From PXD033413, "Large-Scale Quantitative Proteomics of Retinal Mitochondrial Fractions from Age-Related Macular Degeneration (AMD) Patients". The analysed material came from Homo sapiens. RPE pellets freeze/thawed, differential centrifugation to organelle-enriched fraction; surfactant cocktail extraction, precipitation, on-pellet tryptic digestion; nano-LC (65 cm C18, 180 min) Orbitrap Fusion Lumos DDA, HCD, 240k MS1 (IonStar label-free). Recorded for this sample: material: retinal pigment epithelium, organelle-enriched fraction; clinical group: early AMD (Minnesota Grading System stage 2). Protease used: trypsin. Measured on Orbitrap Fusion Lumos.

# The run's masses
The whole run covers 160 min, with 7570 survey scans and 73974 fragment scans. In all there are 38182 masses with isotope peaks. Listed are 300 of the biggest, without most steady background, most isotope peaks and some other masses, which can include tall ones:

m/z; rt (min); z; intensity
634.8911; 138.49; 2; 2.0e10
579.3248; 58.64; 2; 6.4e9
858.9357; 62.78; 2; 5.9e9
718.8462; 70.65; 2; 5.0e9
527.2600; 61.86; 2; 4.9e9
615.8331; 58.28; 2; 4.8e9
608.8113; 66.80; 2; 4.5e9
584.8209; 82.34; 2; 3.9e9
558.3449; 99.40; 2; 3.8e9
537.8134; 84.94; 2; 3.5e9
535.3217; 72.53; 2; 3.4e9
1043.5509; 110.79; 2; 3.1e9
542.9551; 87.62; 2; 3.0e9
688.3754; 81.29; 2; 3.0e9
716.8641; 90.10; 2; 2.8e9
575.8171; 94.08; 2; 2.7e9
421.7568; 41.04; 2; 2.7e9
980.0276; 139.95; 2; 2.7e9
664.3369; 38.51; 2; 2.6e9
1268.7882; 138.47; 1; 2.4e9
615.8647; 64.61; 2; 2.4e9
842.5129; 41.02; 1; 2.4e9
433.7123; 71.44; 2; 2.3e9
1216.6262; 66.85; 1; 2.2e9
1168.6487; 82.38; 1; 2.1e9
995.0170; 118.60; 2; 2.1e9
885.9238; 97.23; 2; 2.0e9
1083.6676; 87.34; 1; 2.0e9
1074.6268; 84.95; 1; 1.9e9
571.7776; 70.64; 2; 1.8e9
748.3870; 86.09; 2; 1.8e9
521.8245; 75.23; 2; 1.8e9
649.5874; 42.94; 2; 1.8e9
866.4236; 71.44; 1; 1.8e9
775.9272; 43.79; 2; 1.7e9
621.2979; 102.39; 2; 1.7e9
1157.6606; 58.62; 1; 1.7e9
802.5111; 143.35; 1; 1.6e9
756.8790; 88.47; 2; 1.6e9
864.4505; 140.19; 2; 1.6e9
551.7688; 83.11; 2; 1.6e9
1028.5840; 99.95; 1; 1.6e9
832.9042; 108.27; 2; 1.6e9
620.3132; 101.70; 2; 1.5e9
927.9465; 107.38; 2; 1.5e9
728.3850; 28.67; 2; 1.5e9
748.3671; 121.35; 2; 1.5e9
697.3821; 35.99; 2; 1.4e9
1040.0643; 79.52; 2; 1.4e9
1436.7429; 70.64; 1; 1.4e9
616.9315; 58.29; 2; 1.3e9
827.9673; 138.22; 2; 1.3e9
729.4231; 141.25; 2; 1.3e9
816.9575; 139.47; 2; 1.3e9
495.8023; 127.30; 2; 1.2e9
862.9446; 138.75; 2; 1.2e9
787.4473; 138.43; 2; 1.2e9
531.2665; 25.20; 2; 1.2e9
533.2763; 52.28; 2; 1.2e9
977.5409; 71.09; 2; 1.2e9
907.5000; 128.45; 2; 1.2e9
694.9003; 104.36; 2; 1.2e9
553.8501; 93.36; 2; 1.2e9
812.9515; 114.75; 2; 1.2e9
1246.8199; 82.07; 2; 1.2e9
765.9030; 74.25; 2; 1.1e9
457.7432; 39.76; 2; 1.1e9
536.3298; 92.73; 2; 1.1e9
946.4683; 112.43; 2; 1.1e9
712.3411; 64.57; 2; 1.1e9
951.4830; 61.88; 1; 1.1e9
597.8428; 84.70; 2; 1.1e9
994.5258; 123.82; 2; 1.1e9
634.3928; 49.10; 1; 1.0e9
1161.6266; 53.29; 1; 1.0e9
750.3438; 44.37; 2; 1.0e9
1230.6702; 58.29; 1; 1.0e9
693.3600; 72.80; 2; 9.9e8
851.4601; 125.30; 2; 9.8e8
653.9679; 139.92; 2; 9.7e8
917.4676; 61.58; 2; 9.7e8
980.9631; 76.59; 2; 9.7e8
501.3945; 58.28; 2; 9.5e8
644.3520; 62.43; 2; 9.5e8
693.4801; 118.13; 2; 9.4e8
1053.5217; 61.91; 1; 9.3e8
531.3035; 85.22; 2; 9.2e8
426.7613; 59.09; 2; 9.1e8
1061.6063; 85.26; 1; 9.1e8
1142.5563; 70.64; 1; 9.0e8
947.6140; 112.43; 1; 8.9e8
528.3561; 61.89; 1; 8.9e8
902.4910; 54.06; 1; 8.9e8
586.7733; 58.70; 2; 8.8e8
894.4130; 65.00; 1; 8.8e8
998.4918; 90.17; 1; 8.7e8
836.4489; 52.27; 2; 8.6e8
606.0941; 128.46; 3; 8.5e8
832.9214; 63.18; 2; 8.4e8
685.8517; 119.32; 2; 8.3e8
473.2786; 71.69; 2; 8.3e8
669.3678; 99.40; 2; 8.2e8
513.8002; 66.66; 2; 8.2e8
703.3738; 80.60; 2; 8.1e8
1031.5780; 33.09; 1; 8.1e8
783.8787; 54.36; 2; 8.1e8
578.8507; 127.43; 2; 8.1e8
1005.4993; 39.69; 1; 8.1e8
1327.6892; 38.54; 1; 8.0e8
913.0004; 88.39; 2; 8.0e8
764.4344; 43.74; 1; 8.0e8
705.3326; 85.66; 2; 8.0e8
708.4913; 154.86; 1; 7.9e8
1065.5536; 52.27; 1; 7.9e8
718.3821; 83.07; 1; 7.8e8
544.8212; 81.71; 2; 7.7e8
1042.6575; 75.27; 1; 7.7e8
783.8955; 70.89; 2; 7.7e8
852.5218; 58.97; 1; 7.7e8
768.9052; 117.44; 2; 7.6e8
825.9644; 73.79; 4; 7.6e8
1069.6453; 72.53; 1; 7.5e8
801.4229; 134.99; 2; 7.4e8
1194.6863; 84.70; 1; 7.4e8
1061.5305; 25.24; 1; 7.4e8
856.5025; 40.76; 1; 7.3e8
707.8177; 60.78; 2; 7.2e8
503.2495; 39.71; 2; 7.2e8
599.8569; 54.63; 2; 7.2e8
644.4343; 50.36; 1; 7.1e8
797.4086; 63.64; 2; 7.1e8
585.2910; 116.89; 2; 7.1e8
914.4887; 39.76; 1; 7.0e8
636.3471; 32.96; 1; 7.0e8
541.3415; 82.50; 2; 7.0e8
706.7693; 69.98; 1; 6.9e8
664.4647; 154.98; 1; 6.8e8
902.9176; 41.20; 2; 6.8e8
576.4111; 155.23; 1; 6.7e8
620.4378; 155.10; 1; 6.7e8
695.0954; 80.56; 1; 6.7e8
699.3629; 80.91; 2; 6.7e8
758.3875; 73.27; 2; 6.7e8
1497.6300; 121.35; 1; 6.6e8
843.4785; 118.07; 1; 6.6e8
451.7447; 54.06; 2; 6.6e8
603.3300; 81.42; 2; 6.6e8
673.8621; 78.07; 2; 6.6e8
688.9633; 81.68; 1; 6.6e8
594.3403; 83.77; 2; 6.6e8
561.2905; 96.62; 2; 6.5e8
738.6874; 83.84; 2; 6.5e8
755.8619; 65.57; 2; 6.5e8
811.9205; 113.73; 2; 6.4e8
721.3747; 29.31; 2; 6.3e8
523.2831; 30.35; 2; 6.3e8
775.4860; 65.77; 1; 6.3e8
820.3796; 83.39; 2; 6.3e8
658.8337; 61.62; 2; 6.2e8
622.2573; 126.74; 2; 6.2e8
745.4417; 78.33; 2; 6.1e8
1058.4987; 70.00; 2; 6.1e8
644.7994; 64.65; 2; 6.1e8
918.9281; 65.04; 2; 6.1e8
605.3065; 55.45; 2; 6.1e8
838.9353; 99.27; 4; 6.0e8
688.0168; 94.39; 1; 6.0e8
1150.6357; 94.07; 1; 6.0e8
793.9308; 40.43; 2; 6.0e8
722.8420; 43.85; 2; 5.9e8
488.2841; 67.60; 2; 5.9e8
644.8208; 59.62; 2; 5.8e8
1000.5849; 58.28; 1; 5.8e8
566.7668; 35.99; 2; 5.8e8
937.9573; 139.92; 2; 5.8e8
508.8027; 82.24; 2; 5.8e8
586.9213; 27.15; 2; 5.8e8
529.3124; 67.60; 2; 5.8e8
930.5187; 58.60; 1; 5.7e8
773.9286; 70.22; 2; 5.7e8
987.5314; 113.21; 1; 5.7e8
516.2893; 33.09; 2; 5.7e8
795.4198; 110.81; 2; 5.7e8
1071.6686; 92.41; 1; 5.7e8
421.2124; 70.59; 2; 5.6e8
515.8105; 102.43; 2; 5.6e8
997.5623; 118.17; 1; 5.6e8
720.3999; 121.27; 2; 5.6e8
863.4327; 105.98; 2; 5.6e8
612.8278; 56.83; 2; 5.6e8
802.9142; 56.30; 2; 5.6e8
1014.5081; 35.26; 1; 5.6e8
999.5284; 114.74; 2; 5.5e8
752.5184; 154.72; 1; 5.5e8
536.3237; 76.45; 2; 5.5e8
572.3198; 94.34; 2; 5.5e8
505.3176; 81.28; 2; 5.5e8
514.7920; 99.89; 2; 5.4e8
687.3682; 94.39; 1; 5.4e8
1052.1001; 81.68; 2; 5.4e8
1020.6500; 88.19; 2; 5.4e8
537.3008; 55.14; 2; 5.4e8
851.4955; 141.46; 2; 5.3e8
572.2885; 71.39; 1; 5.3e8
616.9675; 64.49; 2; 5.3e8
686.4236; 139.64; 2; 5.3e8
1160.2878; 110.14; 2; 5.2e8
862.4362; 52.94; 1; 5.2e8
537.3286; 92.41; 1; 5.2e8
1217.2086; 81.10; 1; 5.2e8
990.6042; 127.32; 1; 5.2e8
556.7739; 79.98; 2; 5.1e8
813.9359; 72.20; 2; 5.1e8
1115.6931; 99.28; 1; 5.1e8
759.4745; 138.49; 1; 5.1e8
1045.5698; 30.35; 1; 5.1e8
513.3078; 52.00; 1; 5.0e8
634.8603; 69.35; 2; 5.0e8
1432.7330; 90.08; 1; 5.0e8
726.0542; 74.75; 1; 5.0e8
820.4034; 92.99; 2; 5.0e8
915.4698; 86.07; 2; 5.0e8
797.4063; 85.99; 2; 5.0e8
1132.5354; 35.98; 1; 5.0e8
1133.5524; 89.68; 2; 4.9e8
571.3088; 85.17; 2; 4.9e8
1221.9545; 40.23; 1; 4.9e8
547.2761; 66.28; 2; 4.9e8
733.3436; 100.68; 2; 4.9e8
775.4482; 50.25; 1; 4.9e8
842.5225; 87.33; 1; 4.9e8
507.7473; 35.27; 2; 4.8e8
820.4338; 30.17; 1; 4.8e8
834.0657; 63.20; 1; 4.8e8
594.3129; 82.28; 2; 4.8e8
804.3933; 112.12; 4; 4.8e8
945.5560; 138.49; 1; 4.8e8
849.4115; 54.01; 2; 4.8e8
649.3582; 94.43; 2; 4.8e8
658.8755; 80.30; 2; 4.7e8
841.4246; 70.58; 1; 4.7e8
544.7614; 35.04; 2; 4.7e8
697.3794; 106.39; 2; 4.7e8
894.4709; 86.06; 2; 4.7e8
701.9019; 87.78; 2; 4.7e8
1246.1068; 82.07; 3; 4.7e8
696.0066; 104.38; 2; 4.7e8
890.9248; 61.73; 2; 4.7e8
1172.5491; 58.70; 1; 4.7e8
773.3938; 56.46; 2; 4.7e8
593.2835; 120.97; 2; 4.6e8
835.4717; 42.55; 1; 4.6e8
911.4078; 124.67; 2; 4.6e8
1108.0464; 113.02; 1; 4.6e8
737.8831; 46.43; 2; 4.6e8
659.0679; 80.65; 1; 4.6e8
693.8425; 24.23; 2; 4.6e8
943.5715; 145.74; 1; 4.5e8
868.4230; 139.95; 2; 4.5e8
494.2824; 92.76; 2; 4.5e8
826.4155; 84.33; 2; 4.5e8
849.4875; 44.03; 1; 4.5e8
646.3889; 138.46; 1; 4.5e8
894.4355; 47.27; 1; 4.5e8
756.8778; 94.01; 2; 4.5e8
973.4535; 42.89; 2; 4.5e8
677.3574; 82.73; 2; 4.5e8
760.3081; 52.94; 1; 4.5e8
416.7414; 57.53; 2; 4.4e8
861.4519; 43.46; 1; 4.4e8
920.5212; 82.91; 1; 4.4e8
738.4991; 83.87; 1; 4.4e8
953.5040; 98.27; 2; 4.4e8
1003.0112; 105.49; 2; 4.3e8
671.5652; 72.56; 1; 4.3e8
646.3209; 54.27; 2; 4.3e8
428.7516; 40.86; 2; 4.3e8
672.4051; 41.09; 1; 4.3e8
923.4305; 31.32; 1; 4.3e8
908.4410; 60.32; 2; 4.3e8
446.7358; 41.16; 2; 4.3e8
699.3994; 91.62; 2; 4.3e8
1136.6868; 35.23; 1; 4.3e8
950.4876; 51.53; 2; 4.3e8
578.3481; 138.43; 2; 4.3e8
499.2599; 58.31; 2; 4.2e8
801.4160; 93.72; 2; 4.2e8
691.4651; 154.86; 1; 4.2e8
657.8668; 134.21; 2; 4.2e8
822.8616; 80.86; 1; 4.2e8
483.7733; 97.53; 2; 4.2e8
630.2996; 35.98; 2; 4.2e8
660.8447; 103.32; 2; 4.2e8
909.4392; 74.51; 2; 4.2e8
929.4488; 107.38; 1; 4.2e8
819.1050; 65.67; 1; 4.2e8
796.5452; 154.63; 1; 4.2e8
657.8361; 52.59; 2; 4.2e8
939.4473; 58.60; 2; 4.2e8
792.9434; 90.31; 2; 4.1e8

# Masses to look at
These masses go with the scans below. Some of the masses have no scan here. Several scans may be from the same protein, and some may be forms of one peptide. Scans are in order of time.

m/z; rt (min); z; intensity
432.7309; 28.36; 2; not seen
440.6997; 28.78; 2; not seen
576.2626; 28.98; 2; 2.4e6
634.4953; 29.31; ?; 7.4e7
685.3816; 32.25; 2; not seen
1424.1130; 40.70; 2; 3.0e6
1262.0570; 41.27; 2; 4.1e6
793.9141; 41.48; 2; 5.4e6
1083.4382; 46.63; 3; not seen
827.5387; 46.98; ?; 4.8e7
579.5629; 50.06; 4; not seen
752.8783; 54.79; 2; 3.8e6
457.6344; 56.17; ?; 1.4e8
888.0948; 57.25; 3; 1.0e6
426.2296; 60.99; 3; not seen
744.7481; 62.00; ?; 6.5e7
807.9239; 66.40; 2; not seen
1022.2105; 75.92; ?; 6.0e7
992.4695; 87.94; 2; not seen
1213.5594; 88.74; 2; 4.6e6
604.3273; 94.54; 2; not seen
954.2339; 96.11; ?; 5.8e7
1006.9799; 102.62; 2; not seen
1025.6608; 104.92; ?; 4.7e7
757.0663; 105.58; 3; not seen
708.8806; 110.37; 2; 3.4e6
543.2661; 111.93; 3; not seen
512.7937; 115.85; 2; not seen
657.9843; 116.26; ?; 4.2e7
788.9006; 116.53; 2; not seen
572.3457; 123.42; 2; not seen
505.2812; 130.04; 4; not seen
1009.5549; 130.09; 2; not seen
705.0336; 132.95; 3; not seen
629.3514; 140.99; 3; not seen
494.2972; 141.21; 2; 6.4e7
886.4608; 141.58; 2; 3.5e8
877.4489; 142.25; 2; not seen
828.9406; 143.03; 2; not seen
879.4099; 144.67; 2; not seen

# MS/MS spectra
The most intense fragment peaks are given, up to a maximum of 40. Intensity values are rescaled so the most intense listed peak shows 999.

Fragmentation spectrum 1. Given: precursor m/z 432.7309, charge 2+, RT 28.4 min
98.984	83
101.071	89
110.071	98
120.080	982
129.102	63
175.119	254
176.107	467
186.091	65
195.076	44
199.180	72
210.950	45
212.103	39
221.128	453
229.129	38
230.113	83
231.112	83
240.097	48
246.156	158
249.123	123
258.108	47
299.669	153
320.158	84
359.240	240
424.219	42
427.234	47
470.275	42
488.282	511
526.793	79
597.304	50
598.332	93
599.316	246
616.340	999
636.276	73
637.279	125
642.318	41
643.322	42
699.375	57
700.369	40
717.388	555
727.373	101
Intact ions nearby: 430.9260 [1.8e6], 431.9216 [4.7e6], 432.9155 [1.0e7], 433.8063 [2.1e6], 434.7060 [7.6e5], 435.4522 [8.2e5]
Fragment ions: 175.119: y1; 246.156: y2; 359.240: y3; 488.282: y4; 616.340: y5; 717.388: y6; 249.123: b2; 229.129: y2-NH3; 470.275: y4-H2O; 598.332: y5-H2O; 599.316: y5-NH3; 299.669: y5-H2O++; 699.375: y6-H2O; 231.112: b2-H2O; 221.128: a2; 424.219: precursor-NH3++; 212.103: internal TQ-H2O; 230.113: internal TQ; 240.097: internal QE-H2O; 258.108: internal QE; 101.071: immonium Q; 120.080: immonium F
Possible sequences:
#1 FTQELAR (99%)
Protein: Retinol dehydrogenase 11 (RDH11, Q8TC12)

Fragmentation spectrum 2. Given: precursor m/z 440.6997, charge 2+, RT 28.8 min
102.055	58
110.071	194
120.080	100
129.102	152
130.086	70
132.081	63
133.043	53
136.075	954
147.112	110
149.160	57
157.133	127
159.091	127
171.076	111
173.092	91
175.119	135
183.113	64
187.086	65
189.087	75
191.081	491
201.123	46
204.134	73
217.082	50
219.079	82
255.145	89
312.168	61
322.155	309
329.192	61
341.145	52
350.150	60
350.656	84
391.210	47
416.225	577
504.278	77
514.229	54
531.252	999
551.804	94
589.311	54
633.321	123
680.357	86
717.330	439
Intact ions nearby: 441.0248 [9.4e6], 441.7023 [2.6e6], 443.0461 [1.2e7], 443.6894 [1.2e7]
Fragment ions: 175.119: y1; 329.192: y3; 416.225: y4; 531.252: y5; 717.330: y6; 350.150: b2; 255.145: y2-NH3; 312.168: y3-NH3; 514.229: y5-NH3; 350.656: y6-NH3++; 322.155: a2; 136.075: immonium Y; 159.091: immonium W
Possible sequences:
#1 YWDSGPR (99%)
Protein: Retinal-specific phospholipid-transporting ATPase ABCA4 (ABCA4, P78363)

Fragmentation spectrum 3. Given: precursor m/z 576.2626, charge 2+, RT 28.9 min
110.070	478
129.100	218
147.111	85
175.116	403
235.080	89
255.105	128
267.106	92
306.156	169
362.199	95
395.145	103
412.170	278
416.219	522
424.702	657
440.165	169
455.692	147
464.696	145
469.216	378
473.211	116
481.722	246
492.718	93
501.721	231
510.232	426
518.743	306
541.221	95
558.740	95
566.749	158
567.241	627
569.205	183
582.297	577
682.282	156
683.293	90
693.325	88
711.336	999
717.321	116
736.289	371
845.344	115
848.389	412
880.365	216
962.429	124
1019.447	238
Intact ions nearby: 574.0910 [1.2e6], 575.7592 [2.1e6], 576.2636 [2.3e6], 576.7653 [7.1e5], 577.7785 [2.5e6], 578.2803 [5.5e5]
Compared with scan 2, this peptide measures about 271.13 Da heavier. The peaks in common include that scan's y1, y4 and y6.
Fragment ions: 175.116: y1; 416.219: y4; 717.321: y6; 518.743: y8++; 736.289: b5; 412.170: b6++; 1019.447: y8-NH3; 510.232: y8-NH3++; 255.105: b2-NH3
Possible sequences:
#1 DRYWDSGPR (99%)
Protein: Retinal-specific phospholipid-transporting ATPase ABCA4 (ABCA4, P78363)

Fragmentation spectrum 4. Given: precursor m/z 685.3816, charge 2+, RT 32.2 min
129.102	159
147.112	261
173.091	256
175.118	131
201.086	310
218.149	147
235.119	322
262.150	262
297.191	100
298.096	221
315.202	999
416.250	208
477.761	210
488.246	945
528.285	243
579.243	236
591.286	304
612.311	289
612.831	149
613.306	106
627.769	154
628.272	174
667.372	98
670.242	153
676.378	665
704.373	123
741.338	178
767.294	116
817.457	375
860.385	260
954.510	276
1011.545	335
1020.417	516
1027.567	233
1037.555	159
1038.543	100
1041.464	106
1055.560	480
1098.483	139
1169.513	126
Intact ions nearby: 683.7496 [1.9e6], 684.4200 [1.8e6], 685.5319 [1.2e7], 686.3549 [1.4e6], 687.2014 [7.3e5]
Fragment ions: 147.112: y1; 218.149: y2; 315.202: y3; 416.250: y4; 591.286: b5; 704.373: b6; 817.457: b7; 954.510: b8; 477.761: b8++; 1055.560: b9; 528.285: b9++; 129.102: y1-H2O; 297.191: y3-H2O; 1037.555: b9-H2O; 1038.543: b9-NH3; 1027.567: a9; 676.378: precursor-H2O++
Possible sequences:
#1 RVYGDIIHTPAK (99%)
Protein: Succinate-semialdehyde dehydrogenase, mitochondrial (ALDH5A1, P51649)
Apparently also in the isolation window: DPHC(cam)AWDPESR, 2+, precursor 685.28. Ions: 175.118: y1; 262.150: y2; 488.246: y4; 767.294: b6; 860.385: y7; 1020.417: y8

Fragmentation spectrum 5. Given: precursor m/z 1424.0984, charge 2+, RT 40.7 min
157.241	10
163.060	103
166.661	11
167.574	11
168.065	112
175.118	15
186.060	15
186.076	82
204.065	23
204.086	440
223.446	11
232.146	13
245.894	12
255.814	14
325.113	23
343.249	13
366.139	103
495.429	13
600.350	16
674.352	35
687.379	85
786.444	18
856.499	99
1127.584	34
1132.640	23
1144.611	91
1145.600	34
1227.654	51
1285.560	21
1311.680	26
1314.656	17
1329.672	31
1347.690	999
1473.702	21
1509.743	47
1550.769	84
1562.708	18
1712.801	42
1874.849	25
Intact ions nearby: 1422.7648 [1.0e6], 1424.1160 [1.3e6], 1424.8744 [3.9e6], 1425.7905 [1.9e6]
Fragment ions: 175.118: y1; 600.350: y6; 687.379: y7; 786.444: y8; 168.065: ox HexNAc-2H2O; 186.076: ox HexNAc-H2O; 204.086: ox HexNAc; 366.139: ox HexHexNAc; 1509.743: Y1+Fuc; 1712.801: Y2+Fuc
Possible sequences:
#1 IM(ox)N(HexNAc2Hex7Fuc1)VSGGPITR (90%)
Protein: Retinal-specific phospholipid-transporting ATPase ABCA4 (ABCA4, P78363)

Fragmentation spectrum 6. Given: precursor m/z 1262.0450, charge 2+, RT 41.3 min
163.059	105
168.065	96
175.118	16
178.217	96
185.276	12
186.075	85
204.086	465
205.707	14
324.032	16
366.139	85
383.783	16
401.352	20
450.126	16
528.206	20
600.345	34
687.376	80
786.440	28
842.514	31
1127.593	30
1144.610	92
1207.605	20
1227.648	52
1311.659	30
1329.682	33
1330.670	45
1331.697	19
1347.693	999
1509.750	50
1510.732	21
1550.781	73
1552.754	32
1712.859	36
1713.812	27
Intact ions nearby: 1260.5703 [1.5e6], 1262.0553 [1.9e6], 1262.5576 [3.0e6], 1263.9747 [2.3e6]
Fragment ions: 175.118: y1; 600.345: y6; 687.376: y7; 786.440: y8; 168.065: ox HexNAc-2H2O; 186.075: ox HexNAc-H2O; 204.086: ox HexNAc; 366.139: ox HexHexNAc; 1509.750: Y1+Fuc; 1712.859: Y2+Fuc
Possible sequences:
#1 IM(ox)N(HexNAc2Hex5Fuc1)VSGGPITR (90%)
Protein: Retinal-specific phospholipid-transporting ATPase ABCA4 (ABCA4, P78363)

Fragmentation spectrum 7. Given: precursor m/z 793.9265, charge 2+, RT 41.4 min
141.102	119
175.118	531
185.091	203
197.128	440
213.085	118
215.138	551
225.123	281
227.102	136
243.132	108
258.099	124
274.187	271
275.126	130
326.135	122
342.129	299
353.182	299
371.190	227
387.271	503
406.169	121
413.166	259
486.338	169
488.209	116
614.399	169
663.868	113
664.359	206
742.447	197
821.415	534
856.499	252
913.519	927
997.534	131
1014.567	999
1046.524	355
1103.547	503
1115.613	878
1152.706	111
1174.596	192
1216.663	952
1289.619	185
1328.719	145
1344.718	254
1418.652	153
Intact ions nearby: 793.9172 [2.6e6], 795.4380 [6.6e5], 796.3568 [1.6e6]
Fragment ions: 175.118: y1; 274.187: y2; 387.271: y3; 486.338: y4; 614.399: y5; 742.447: y6; 856.499: y7; 913.519: y8; 1014.567: y9; 1115.613: y10; 1216.663: y11; 1344.718: y12; 243.132: b2; 371.190: b3; 997.534: y9-NH3; 225.123: b2-H2O; 353.182: b3-H2O; 215.138: a2
Possible sequences:
#1 EIQTTTGNQQVLVR (99%)
Protein: Retinol dehydrogenase 11 (RDH11, Q8TC12)
Apparently also in the isolation window: APEDAGPQPGSYEIR, 2+, precursor 793.87. Ions: 413.166: b4; 821.415: y7; 1046.524: y9; 1103.547: y10; 1418.652: y13

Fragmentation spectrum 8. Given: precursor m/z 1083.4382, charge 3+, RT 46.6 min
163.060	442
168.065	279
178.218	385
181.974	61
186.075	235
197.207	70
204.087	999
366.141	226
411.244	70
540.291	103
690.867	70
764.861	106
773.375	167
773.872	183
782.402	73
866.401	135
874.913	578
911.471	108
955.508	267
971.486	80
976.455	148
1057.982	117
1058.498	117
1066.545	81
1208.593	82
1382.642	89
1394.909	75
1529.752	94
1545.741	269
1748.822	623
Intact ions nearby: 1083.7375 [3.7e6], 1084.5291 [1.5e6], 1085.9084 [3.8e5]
Fragment ions: 411.244: y3; 540.291: y4; 782.402: y6; 911.471: y7; 168.065: ox HexNAc-2H2O; 186.075: ox HexNAc-H2O; 204.087: ox HexNAc; 366.141: ox HexHexNAc; 773.375: Y0++; 874.913: Y1++; 976.455: Y2++; 1545.741: Y0; 1748.822: Y1; 773.872: Y0++ iso1
Possible sequences:
#1 NAN(HexNAc2Hex8)STFEELEHVR (90%)
Protein: Retinal-specific phospholipid-transporting ATPase ABCA4 (ABCA4, P78363)

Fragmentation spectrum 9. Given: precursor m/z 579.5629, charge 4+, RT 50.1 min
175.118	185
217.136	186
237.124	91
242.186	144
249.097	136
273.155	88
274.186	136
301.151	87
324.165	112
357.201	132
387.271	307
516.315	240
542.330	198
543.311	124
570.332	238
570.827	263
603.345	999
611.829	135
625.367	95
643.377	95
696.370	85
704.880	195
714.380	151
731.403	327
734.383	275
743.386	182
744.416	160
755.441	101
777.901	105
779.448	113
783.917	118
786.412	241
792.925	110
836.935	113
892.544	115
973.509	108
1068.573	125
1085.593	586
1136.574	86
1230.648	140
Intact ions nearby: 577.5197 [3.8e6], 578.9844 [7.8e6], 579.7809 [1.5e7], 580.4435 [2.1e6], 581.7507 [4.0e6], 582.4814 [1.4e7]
Fragment ions: 175.118: y1; 274.186: y2; 387.271: y3; 516.315: y4; 603.345: y5; 731.403: y6; 1085.593: y10; 611.829: y11++; 704.880: y13++; 786.412: y14++; 836.935: y15++; 242.186: b2; 542.330: b6; 643.377: b7; 744.416: b8; 1230.648: b12; 743.386: b15++; 792.925: b16++; 714.380: b21+++; 357.201: y6-H2O++; 1068.573: y10-NH3; 696.370: y13-NH3++; 777.901: y14-NH3++; 625.367: b7-H2O; 734.383: b15-H2O++; 783.917: b16-H2O++; 273.155: internal KGS; 301.151: internal GSGV; 324.165: internal SVH
Possible sequences:
#1 LKGSGVTTYSVHPGTVQSELVR (99%)
Protein: Retinol dehydrogenase 11 (RDH11, Q8TC12)

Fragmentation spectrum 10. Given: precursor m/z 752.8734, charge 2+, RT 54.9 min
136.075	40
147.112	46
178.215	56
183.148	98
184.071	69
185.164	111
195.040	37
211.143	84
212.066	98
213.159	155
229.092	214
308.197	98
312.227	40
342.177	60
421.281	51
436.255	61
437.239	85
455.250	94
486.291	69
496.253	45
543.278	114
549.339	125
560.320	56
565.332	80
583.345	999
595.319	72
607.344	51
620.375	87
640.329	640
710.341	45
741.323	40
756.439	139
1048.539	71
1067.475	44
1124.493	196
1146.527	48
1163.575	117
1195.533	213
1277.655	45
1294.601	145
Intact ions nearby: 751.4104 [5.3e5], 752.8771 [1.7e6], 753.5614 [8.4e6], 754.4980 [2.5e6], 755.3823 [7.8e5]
Fragment ions: 147.112: y1; 560.320: y4; 756.439: y6; 1048.539: y8; 1163.575: y9; 229.092: b2; 342.177: b3; 1146.527: y9-NH3; 212.066: b2-NH3; 136.075: immonium Y
Possible sequences:
#1 NNIDYEPVHLYK (99%)
Protein: 5'-nucleotidase domain-containing protein 3 (NT5DC3, Q86UY8)

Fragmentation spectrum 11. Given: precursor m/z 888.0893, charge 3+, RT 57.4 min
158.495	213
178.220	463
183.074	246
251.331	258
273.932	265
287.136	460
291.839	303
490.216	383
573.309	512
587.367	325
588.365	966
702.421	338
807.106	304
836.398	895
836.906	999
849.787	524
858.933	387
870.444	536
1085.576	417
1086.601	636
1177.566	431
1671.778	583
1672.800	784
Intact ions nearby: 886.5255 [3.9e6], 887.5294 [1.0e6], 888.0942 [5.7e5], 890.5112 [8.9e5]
Fragment ions: -
Possible sequences: none found

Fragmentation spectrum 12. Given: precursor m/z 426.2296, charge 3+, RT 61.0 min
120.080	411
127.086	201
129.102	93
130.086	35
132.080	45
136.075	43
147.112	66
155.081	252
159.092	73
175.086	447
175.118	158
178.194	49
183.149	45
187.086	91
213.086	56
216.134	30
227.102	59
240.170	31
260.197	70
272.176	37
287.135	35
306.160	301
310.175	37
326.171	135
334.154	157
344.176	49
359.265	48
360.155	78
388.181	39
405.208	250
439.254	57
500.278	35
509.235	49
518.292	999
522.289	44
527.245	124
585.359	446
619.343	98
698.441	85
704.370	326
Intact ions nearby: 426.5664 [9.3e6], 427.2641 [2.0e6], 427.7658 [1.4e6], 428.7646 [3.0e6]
Fragment ions: 147.112: y1; 260.197: y2; 522.289: y4; 619.343: y5; 310.175: y5++; 129.102: y1-H2O; 130.086: y1-NH3; 527.245: b5-H2O; 120.080: immonium F
Possible sequences:
#1 EASKEIPDFLK (90%)
Protein: Retinal-specific phospholipid-transporting ATPase ABCA4 (ABCA4, P78363)

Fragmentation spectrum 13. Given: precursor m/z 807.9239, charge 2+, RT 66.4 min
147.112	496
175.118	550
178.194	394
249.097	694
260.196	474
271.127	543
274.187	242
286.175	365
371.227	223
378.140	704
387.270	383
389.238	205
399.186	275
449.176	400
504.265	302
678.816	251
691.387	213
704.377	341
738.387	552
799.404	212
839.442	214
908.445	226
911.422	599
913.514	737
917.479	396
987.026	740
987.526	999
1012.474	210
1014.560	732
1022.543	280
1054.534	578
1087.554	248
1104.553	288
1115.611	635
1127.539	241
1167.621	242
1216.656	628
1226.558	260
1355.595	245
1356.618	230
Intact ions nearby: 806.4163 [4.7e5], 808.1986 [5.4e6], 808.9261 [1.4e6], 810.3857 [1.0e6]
Against scan 7, this peptide measures about 27.99 Da heavier. The peaks in common include that scan's y1, y2, y3, y8, y9, y10 and y11. Shifted by that mass: scan 7's b2 to 271.127, b3 to 399.186.
Fragment ions: 175.118: y1; 274.187: y2; 387.270: y3; 913.514: y8; 1014.560: y9; 1115.611: y10; 1216.656: y11; 271.127: b2; 399.186: b3; 799.404: precursor-NH3++
Possible sequences:
#1 (fo)-EIQTTTGNQQVLVR (85%)
Protein: Retinol dehydrogenase 11 (RDH11, Q8TC12)

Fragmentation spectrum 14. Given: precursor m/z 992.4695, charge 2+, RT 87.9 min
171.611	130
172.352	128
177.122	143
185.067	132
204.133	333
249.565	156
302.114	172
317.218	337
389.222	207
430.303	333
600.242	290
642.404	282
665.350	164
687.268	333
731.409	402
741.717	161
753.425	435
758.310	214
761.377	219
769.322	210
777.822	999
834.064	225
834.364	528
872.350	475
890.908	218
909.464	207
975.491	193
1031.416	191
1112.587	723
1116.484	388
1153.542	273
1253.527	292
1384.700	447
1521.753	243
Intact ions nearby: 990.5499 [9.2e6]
Fragment ions: 204.133: y2; 317.218: y3; 430.303: y4; 731.409: y6; 1112.587: y9; 1384.700: y12; 1521.753: y13; 761.377: y13++; 600.242: b5; 687.268: b6; 758.310: b7; 872.350: b8; 1116.484: b10; 1253.527: b11; 777.822: b13++; 834.364: b14++; 890.908: b15++; 302.114: internal WD
Possible sequences:
#1 FGEEHSANPFHWDLIGK (99%)
Protein: Retinal-specific phospholipid-transporting ATPase ABCA4 (ABCA4, P78363)

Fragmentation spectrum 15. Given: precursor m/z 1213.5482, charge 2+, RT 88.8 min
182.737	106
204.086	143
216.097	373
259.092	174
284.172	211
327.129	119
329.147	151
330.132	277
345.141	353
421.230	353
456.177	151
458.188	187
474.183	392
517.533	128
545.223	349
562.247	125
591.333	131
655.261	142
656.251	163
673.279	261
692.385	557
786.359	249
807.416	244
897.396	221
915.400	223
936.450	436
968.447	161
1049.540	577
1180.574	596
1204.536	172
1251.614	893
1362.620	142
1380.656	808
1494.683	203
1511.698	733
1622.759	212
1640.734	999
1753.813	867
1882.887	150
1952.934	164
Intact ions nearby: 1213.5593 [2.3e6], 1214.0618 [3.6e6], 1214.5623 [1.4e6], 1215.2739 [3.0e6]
Fragment ions: 284.172: y2; 421.230: y3; 591.333: y5; 692.385: y6; 807.416: y7; 936.450: y8; 1049.540: y9; 1180.574: y10; 1251.614: y11; 1380.656: y12; 1511.698: y13; 1640.734: y14; 1753.813: y15; 1952.934: y17; 216.097: b2; 345.141: b3; 474.183: b4; 545.223: b5; 673.279: b6; 786.359: b7; 915.400: b8; 1494.683: y13-NH3; 968.447: y17-NH3++; 327.129: b3-H2O; 456.177: b4-H2O; 655.261: b6-H2O; 656.251: b6-NH3; 897.396: b8-H2O; 1204.536: precursor-H2O++; 259.092: internal EE; 329.147: internal EAQ; 330.132: internal EEA; 458.188: internal QEEA
Possible sequences:
#1 SQEEAQLEMEAMLEDTGLHHK (99%)
Protein: Retinal-specific phospholipid-transporting ATPase ABCA4 (ABCA4, P78363)

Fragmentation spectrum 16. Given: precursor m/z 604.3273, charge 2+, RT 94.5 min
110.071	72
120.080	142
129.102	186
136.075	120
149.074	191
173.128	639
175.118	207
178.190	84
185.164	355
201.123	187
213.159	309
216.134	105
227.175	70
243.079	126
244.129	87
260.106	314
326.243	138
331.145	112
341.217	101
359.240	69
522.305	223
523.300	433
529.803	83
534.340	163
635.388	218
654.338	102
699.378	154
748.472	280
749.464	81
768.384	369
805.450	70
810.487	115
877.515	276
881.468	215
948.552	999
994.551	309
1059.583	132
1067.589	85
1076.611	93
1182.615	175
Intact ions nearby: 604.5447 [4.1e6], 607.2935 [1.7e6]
Fragment ions: 175.118: y1; 359.240: y3; 522.305: y4; 635.388: y5; 748.472: y6; 877.515: y7; 948.552: y8; 1076.611: y9; 260.106: b2; 331.145: b3; 1059.583: y9-NH3; 529.803: y9-H2O++; 243.079: b2-NH3; 136.075: immonium Y
Possible sequences:
#1 MQAELLYALR (99%)
Protein: Sestrin-3 (SESN3, P58005) (or a close relative)
Apparently also in the isolation window: LVLLNMPGPPR, 2+, precursor 603.85. Ions: 213.159: b2; 326.243: b3; 523.300: y5; 654.338: y6; 768.384: y7; 881.468: y8; 994.551: y9

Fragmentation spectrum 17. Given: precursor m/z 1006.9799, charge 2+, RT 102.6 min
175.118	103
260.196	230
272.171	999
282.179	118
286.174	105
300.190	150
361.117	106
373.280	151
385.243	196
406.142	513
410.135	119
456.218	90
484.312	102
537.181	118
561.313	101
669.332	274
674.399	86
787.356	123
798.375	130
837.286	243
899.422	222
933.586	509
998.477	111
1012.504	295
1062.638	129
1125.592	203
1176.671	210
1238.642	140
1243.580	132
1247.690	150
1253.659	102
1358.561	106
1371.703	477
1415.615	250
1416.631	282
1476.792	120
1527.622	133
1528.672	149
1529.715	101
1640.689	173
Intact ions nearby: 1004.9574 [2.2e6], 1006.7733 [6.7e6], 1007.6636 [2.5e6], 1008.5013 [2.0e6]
Fragment ions: 260.196: y2; 373.280: y3; 933.586: y8; 1062.638: y9; 1176.671: y10; 1247.690: y11; 1476.792: y13; 406.142: b3; 537.181: b4; 837.286: b7; 1640.689: b14; 998.477: precursor-NH3++; 361.117: internal MDN; 410.135: internal YMD; 561.313: internal PHNVI; 674.399: internal PHNVII
Possible sequences:
#1 C(pyrocam)VYMDNANEPHNVIILK (70%)
Protein: Zinc finger ZZ-type and EF-hand domain-containing protein 1 (ZZEF1, O43149), if the peptide is right

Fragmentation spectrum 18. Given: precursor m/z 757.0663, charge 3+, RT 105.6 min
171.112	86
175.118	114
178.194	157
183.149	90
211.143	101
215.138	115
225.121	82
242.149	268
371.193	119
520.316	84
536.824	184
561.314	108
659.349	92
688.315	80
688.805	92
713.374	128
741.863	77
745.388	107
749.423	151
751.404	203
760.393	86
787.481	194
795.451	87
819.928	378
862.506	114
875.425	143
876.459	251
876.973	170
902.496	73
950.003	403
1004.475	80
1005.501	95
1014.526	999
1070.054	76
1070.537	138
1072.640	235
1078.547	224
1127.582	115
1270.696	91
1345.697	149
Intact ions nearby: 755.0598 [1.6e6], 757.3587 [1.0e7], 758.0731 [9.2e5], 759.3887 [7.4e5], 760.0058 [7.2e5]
Fragment ions: 175.118: y1; 561.314: y4; 787.481: y6; 902.496: y7; 1345.697: y11; 751.404: y12++; 819.928: y13++; 876.459: y14++; 950.003: y15++; 1014.526: y16++; 1078.547: y17++; 242.149: b2; 371.193: b3; 741.863: b12++; 1070.054: y17-NH3++; 225.121: b2-NH3
Possible sequences:
#1 IQEFIHRPSMQDLLWVTR (99%)
Protein: Retinal-specific phospholipid-transporting ATPase ABCA4 (ABCA4, P78363)

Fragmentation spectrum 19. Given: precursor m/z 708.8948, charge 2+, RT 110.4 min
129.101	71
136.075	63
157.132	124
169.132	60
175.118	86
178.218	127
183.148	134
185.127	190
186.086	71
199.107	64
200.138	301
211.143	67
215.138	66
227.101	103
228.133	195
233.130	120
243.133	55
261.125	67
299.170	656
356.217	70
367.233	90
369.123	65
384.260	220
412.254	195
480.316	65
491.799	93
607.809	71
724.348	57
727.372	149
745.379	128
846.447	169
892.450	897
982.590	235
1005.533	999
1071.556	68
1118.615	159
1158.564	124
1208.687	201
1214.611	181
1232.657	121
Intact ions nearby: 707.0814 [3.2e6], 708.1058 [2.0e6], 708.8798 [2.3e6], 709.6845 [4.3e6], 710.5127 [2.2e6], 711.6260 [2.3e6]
Fragment ions: 175.118: y1; 745.379: y6; 892.450: y7; 1005.533: y8; 1118.615: y9; 1232.657: y10; 185.127: b2; 299.170: b3; 412.254: b4; 727.372: y6-H2O; 157.132: a2; 384.260: a4; 186.086: internal AN; 200.138: internal NI-CO; 215.138: internal EL-CO; 228.133: internal NI; 243.133: internal EL
Possible sequences:
#1 LANILFT(fo)QELAR (85%)
Protein: Retinol dehydrogenase 11 (RDH11, Q8TC12)

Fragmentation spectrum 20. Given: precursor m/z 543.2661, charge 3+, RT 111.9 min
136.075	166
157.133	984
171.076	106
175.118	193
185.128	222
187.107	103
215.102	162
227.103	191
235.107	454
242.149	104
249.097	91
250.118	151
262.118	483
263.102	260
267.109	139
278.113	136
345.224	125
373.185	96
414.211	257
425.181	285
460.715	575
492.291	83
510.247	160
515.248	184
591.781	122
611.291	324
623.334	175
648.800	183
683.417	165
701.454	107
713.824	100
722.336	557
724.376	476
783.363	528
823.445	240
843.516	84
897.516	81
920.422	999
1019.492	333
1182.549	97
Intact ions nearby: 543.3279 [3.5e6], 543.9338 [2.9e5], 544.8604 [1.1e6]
Fragment ions: 175.118: y1; 345.224: y3; 492.291: y4; 623.334: y5; 783.363: y6; 920.422: y7; 460.715: y7++; 1019.492: y8; 510.247: y8++; 1182.549: y9; 591.781: y9++; 648.800: y10++; 722.336: y11++; 185.128: b2; 713.824: y11-NH3++; 414.211: b7-H2O++; 157.133: a2; 250.118: internal NY-CO; 262.118: internal FN; 278.113: internal NY; 425.181: internal FNY; 136.075: immonium Y
Possible sequences:
#1 ALFNYVHC(cam)MFGIR (99%)
Protein: Sestrin-3 (SESN3, P58005)

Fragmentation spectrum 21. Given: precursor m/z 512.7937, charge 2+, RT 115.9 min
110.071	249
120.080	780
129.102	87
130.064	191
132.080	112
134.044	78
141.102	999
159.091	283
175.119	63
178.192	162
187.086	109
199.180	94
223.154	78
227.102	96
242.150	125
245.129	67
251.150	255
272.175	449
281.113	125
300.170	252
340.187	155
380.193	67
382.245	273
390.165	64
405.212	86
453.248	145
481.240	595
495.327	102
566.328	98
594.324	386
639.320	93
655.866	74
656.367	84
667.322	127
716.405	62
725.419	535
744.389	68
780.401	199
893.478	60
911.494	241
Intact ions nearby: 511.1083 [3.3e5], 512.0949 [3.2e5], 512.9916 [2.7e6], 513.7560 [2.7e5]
Fragment ions: 382.245: y3; 495.327: y4; 725.419: y6; 911.494: y7; 300.170: b2; 780.401: b6; 893.478: b7; 272.175: a2; 380.193: internal ELH; 481.240: internal TELH; 110.071: immonium H; 159.091: immonium W
Possible sequences:
#1 IWTELHIL (99%)
Protein: Retinal-specific phospholipid-transporting ATPase ABCA4 (ABCA4, P78363)

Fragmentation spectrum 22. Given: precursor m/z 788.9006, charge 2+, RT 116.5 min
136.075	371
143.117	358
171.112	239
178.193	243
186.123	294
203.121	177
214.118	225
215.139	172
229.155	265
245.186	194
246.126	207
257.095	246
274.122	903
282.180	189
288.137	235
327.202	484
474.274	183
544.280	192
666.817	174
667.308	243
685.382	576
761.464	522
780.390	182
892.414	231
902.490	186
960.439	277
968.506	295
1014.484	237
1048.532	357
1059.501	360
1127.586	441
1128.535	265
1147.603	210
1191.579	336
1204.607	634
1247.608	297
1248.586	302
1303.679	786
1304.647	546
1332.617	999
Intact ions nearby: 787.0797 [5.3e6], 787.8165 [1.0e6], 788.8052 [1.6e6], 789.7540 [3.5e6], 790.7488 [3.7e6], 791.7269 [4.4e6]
Fragment ions: 245.186: y2; 892.414: y8; 1048.532: y9; 1147.603: y10; 1204.607: y11; 1303.679: y12; 274.122: b2; 685.382: b6; 968.506: b9; 1128.535: b10; 1332.617: b12; 666.817: b12++; 246.126: a2; 780.390: precursor-NH3++; 143.117: internal GL-CO; 171.112: internal GL
Possible sequences:
#1 LC(cam)VGVRPGEC(cam)FGLL (99%)
Protein: Retinal-specific phospholipid-transporting ATPase ABCA4 (ABCA4, P78363)

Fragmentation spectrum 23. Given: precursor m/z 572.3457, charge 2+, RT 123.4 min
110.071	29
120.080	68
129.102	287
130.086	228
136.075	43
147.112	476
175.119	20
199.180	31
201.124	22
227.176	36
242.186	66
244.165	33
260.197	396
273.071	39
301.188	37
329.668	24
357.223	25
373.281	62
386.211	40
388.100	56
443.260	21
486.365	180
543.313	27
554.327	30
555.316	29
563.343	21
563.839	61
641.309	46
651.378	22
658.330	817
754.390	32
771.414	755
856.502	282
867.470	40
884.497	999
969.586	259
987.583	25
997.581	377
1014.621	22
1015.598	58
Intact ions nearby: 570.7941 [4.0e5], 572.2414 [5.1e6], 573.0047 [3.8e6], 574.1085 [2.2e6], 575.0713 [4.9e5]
Fragment ions: 147.112: y1; 260.197: y2; 373.281: y3; 486.365: y4; 987.583: y8; 357.223: b3; 658.330: b5; 329.668: b5++; 771.414: b6; 386.211: b6++; 884.497: b7; 997.581: b8; 129.102: y1-H2O; 130.086: y1-NH3; 242.186: y2-H2O; 641.309: b5-NH3; 754.390: b6-NH3; 867.470: b7-NH3; 856.502: a7; 969.586: a8; 563.343: precursor-H2O++; 563.839: precursor-NH3++; 199.180: internal LL-CO; 201.124: internal SI; 227.176: internal LL
Possible sequences:
#1 RSIWDLLLK (99%)
Protein: Retinal-specific phospholipid-transporting ATPase ABCA4 (ABCA4, P78363)

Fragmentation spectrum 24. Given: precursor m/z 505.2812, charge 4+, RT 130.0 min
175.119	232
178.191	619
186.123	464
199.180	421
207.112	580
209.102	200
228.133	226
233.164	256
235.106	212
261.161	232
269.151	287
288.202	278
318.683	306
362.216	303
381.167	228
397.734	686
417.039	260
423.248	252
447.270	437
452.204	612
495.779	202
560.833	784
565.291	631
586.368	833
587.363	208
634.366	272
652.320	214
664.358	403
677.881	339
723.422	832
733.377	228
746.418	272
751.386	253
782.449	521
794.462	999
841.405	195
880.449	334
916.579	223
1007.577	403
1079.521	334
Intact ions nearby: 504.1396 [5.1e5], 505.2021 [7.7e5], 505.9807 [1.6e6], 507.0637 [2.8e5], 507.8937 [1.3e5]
Fragment ions: 175.119: y1; 288.202: y2; 586.368: y5; 723.422: y6; 362.216: y6++; 794.462: y7; 397.734: y7++; 447.270: y8++; 1007.577: y9; 560.833: y10++; 634.366: y11++; 423.248: y11+++; 677.881: y12++; 381.167: b3; 452.204: b4; 565.291: b5; 664.358: b6; 751.386: b7; 495.779: y9-NH3++; 733.377: b7-H2O; 880.449: b8-H2O; 207.112: internal SF-CO; 209.102: internal HA; 228.133: internal LN; 233.164: internal FL-CO; 235.106: internal SF; 261.161: internal FL
Possible sequences:
#1 GWHALVSFLNVAHNAILR (99%)
Protein: Retinal-specific phospholipid-transporting ATPase ABCA4 (ABCA4, P78363)

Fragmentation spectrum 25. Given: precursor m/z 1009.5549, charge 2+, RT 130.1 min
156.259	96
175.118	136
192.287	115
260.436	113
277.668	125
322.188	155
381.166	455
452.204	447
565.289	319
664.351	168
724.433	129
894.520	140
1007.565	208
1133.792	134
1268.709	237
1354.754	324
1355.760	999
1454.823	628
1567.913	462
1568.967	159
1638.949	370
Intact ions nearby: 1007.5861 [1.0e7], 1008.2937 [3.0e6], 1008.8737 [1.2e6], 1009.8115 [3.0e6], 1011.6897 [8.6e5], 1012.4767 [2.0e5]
Same neutral mass as scan 24, in a different charge state and at about the same time. Recurring here: scan 24's b3, b4, b5, b6, y1 and y9.
Fragment ions: 175.118: y1; 1007.565: y9; 1354.754: y12; 381.166: b3; 452.204: b4; 565.289: b5; 664.351: b6; 322.188: internal HAL
Possible sequences:
#1 GWHALVSFLNVAHNAILR (90%)
Protein: Retinal-specific phospholipid-transporting ATPase ABCA4 (ABCA4, P78363)

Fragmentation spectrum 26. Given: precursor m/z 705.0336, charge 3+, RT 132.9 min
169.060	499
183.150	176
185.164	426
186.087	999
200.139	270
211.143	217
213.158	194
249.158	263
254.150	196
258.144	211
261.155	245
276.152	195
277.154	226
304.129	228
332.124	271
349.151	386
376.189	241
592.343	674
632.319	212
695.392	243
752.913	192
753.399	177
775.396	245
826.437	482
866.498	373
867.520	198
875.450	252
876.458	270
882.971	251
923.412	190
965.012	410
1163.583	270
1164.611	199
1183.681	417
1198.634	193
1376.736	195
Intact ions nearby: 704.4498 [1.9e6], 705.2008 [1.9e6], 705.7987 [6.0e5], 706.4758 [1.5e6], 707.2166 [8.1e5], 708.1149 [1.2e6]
Fragment ions: 276.152: y2; 866.498: y7; 1163.583: y9; 695.392: y11++; 752.913: y12++; 826.437: y13++; 882.971: y14++; 186.087: b2; 349.151: b3; 258.144: y2-H2O; 169.060: b2-NH3; 332.124: b3-NH3; 249.158: internal YL-CO; 277.154: internal YL
Possible sequences:
#1 GQYLFDLLC(cam)HHLNLLEK (99%)
Protein: FERM domain-containing protein 5 (FRMD5, Q7Z6J6)

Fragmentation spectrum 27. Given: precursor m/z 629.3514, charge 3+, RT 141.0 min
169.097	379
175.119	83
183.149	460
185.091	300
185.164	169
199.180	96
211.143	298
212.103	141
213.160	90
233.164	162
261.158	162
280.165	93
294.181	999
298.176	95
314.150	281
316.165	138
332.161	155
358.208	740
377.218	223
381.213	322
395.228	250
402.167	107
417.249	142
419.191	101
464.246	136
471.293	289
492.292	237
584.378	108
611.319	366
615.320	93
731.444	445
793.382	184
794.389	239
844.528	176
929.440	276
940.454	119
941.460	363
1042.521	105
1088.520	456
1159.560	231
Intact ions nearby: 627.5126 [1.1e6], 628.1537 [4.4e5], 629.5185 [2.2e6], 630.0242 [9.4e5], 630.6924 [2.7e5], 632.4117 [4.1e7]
Fragment ions: 261.158: y2; 358.208: y3; 471.293: y4; 584.378: y5; 731.444: y6; 844.528: y7; 213.160: b2; 615.320: b5; 929.440: b8; 1042.521: b9; 185.164: a2
Possible sequences:
#1 LVEC(cam)IGQELIFLLPNK (99%)
Protein: Retinal-specific phospholipid-transporting ATPase ABCA4 (ABCA4, P78363)

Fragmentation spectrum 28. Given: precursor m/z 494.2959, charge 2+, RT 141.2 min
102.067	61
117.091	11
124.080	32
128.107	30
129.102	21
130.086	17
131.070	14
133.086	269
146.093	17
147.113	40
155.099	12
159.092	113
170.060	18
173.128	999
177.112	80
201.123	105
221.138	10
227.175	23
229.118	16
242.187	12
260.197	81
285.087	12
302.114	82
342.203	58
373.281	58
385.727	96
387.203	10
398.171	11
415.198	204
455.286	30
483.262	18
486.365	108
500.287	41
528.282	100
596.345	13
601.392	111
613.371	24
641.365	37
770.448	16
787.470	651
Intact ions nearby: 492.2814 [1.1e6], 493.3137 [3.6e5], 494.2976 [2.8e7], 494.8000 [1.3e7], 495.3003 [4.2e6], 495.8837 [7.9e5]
Against scan 23, the neutral mass is about 156.10 Da lighter. Recurring here: that scan's y1, y2, y3 and y4. Moved by the same mass: that scan's b3 to 201.123 (b2 here).
Fragment ions: 147.113: y1; 260.197: y2; 373.281: y3; 486.365: y4; 601.392: y5; 787.470: y6; 201.123: b2; 387.203: b3; 129.102: y1-H2O; 130.086: y1-NH3; 242.187: y2-H2O; 770.448: y6-NH3; 385.727: y6-NH3++; 173.128: a2; 227.175: internal LL; 229.118: internal DL; 302.114: internal WD; 342.203: internal DLL; 415.198: internal IWD; 455.286: internal DLLL; 528.282: internal IWDL; 159.092: immonium W
Possible sequences:
#1 SIWDLLLK (98%)
Protein: Retinal-specific phospholipid-transporting ATPase ABCA4 (ABCA4, P78363) (or a close relative)

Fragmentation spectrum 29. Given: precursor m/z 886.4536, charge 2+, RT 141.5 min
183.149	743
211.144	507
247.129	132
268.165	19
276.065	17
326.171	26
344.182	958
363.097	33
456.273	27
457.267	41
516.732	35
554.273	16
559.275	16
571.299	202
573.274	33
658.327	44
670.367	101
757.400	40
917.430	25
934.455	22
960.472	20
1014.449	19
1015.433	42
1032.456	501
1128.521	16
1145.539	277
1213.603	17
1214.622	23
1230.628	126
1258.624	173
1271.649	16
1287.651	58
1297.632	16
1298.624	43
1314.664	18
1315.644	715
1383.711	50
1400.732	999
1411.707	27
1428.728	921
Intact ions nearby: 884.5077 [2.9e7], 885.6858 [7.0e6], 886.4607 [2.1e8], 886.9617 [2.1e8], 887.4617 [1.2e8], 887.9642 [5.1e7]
Fragment ions: 247.129: y2; 344.182: y3; 457.267: y4; 456.273: b3; 571.299: b4; 670.367: b5; 757.400: b6; 917.430: b7; 1032.456: b8; 516.732: b8++; 1145.539: b9; 573.274: b9++; 1258.624: b10; 1315.644: b11; 658.327: b11++; 1428.728: b12; 326.171: y3-H2O; 554.273: b4-NH3; 1014.449: b8-H2O; 1015.433: b8-NH3; 1128.521: b9-NH3; 1297.632: b11-H2O; 1298.624: b11-NH3; 1411.707: b12-NH3; 1230.628: a10; 1287.651: a11; 1400.732: a12; 183.149: internal LP-CO; 211.144: internal LP; 268.165: internal GLP; 276.065: internal C(cam)D; 363.097: internal SC(cam)D
Possible sequences:
#1 RLWDVSC(cam)DLLGLPID (99%)
Protein: Retinol dehydrogenase 11 (RDH11, Q8TC12)

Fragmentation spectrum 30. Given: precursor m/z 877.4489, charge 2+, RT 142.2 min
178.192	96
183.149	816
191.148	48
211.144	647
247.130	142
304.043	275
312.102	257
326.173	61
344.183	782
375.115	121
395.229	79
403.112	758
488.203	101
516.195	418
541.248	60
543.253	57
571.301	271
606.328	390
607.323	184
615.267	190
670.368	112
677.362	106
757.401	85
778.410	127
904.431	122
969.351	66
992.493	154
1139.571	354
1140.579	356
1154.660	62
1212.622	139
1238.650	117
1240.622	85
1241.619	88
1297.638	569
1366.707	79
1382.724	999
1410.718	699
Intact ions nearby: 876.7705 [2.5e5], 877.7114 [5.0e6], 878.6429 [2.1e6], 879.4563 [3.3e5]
Against scan 29, this peptide measures about 18.01 Da lighter. Recurring here: scan 29's b4, b5, b6, y2 and y3. Shifted by that mass: scan 29's b10 to 1240.622, b11 to 1297.638, b12 to 1410.718.
Fragment ions: 247.130: y2; 344.183: y3; 571.301: b4; 670.368: b5; 757.401: b6; 1240.622: b10; 1297.638: b11; 1410.718: b12; 326.173: y3-H2O; 1212.622: a10; 1382.724: a12; 1241.619: b10 iso1
Possible sequences:
#1 RLWDVSC(cam)D(-h2o)LLGLPID (85%)
Protein: Retinol dehydrogenase 11 (RDH11, Q8TC12)

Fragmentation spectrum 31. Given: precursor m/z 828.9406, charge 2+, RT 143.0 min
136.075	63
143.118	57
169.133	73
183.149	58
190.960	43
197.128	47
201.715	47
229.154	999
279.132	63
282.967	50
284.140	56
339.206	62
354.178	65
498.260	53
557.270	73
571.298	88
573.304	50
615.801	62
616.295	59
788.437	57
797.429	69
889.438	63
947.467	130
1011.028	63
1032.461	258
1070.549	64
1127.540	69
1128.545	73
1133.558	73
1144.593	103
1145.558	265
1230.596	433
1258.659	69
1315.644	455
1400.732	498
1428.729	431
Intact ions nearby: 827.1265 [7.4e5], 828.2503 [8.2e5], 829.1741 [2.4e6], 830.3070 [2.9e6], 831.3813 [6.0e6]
Relative to scan 29, this peptide measures about 115.03 Da lighter. Recurring here: scan 29's b4, b8, b11 and b12. Shifted by that mass: scan 29's y3 to 229.154 (y2 here).
Fragment ions: 229.154: y2; 571.298: b4; 1032.461: b8; 1315.644: b11; 1428.729: b12; 1400.732: a12
Possible sequences:
#1 RLWDVSC(cam)DLLGLPI (90%)
Protein: Retinol dehydrogenase 11 (RDH11, Q8TC12)

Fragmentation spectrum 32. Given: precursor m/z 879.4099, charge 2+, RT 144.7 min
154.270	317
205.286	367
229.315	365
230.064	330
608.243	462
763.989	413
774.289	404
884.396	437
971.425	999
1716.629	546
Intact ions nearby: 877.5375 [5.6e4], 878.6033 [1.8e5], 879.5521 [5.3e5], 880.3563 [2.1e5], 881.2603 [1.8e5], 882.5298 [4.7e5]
Fragment ions: 608.243: y5; 884.396: y7; 971.425: y8
Possible sequences:
#1 (pyro)-QSLSQFLSYLSAC(cam)DR (60%)
Protein: Ubiquitin-associated protein 1-like (UBAP1L, F5GYI3), if the peptide is right

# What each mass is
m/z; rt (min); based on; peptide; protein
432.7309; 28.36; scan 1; FTQELAR; RDH11
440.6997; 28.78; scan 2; YWDSGPR; ABCA4
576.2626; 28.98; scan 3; DRYWDSGPR; ABCA4
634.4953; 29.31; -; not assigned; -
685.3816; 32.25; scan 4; RVYGDIIHTPAK; ALDH5A1
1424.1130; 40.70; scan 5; IM(ox)N(HexNAc2Hex7Fuc1)VSGGPITR; ABCA4
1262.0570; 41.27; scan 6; IM(ox)N(HexNAc2Hex5Fuc1)VSGGPITR; ABCA4
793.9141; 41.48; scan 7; EIQTTTGNQQVLVR; RDH11
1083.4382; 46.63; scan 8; NAN(HexNAc2Hex8)STFEELEHVR; ABCA4
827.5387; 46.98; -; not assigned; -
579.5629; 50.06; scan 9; LKGSGVTTYSVHPGTVQSELVR; RDH11
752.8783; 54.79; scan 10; NNIDYEPVHLYK; NT5DC3
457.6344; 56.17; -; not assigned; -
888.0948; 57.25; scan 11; not assigned; -
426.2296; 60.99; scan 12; EASKEIPDFLK; ABCA4
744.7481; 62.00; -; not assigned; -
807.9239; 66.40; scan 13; (fo)-EIQTTTGNQQVLVR; RDH11
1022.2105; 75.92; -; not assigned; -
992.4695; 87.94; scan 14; FGEEHSANPFHWDLIGK; ABCA4
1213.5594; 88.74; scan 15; SQEEAQLEMEAMLEDTGLHHK; ABCA4
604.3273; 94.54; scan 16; MQAELLYALR; SESN3 (or a close relative)
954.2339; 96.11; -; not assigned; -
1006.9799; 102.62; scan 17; C(pyrocam)VYMDNANEPHNVIILK (uncertain); ZZEF1, if the peptide is right
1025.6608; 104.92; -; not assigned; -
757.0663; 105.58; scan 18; IQEFIHRPSMQDLLWVTR; ABCA4
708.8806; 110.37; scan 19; LANILFT(fo)QELAR; RDH11
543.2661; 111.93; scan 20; ALFNYVHC(cam)MFGIR; SESN3
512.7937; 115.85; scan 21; IWTELHIL; ABCA4
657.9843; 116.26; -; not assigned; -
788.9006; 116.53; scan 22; LC(cam)VGVRPGEC(cam)FGLL; ABCA4
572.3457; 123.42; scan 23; RSIWDLLLK; ABCA4
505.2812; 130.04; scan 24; GWHALVSFLNVAHNAILR; ABCA4
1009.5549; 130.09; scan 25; GWHALVSFLNVAHNAILR; ABCA4
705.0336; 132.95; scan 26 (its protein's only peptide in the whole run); GQYLFDLLC(cam)HHLNLLEK; FRMD5 (rests on one peptide)
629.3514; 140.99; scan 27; LVEC(cam)IGQELIFLLPNK; ABCA4
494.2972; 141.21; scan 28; SIWDLLLK; ABCA4 (or a close relative)
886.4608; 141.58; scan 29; RLWDVSC(cam)DLLGLPID; RDH11
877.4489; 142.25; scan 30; RLWDVSC(cam)D(-h2o)LLGLPID; RDH11
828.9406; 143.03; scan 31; RLWDVSC(cam)DLLGLPI; RDH11
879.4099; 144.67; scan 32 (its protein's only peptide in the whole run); (pyro)-QSLSQFLSYLSAC(cam)DR (uncertain); UBAP1L, if the peptide is right (rests on one peptide)

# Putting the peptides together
- Scans 1, 7, 9, 13, 19, 29, 30 and 31: 6 peptides of Retinol dehydrogenase 11 (RDH11, Q8TC12). These scans cover residues 84-97, 207-218, 220-241 and 304-318 of its 318 residues.
- Scans 2, 3, 5, 6, 8, 12, 14, 15, 18, 21, 22, 23, 24, 25, 27 and 28: 14 peptides of Retinal-specific phospholipid-transporting ATPase ABCA4 (ABCA4, P78363). These scans cover residues 125-132, 284-301, 413-425, 586-594, 1034-1054, 1098-1106, 1221-1236, 1586-1607, 1623-1640, 1861-1877 and 1958-1971 of its 2273 residues. 1 of the peptides could also come from a close relative.
- Scans 16 and 20: 2 peptides of Sestrin-3 (SESN3, P58005). These scans cover residues 404-416 and 476-485 of its 492 residues. 1 of the peptides could also come from a close relative.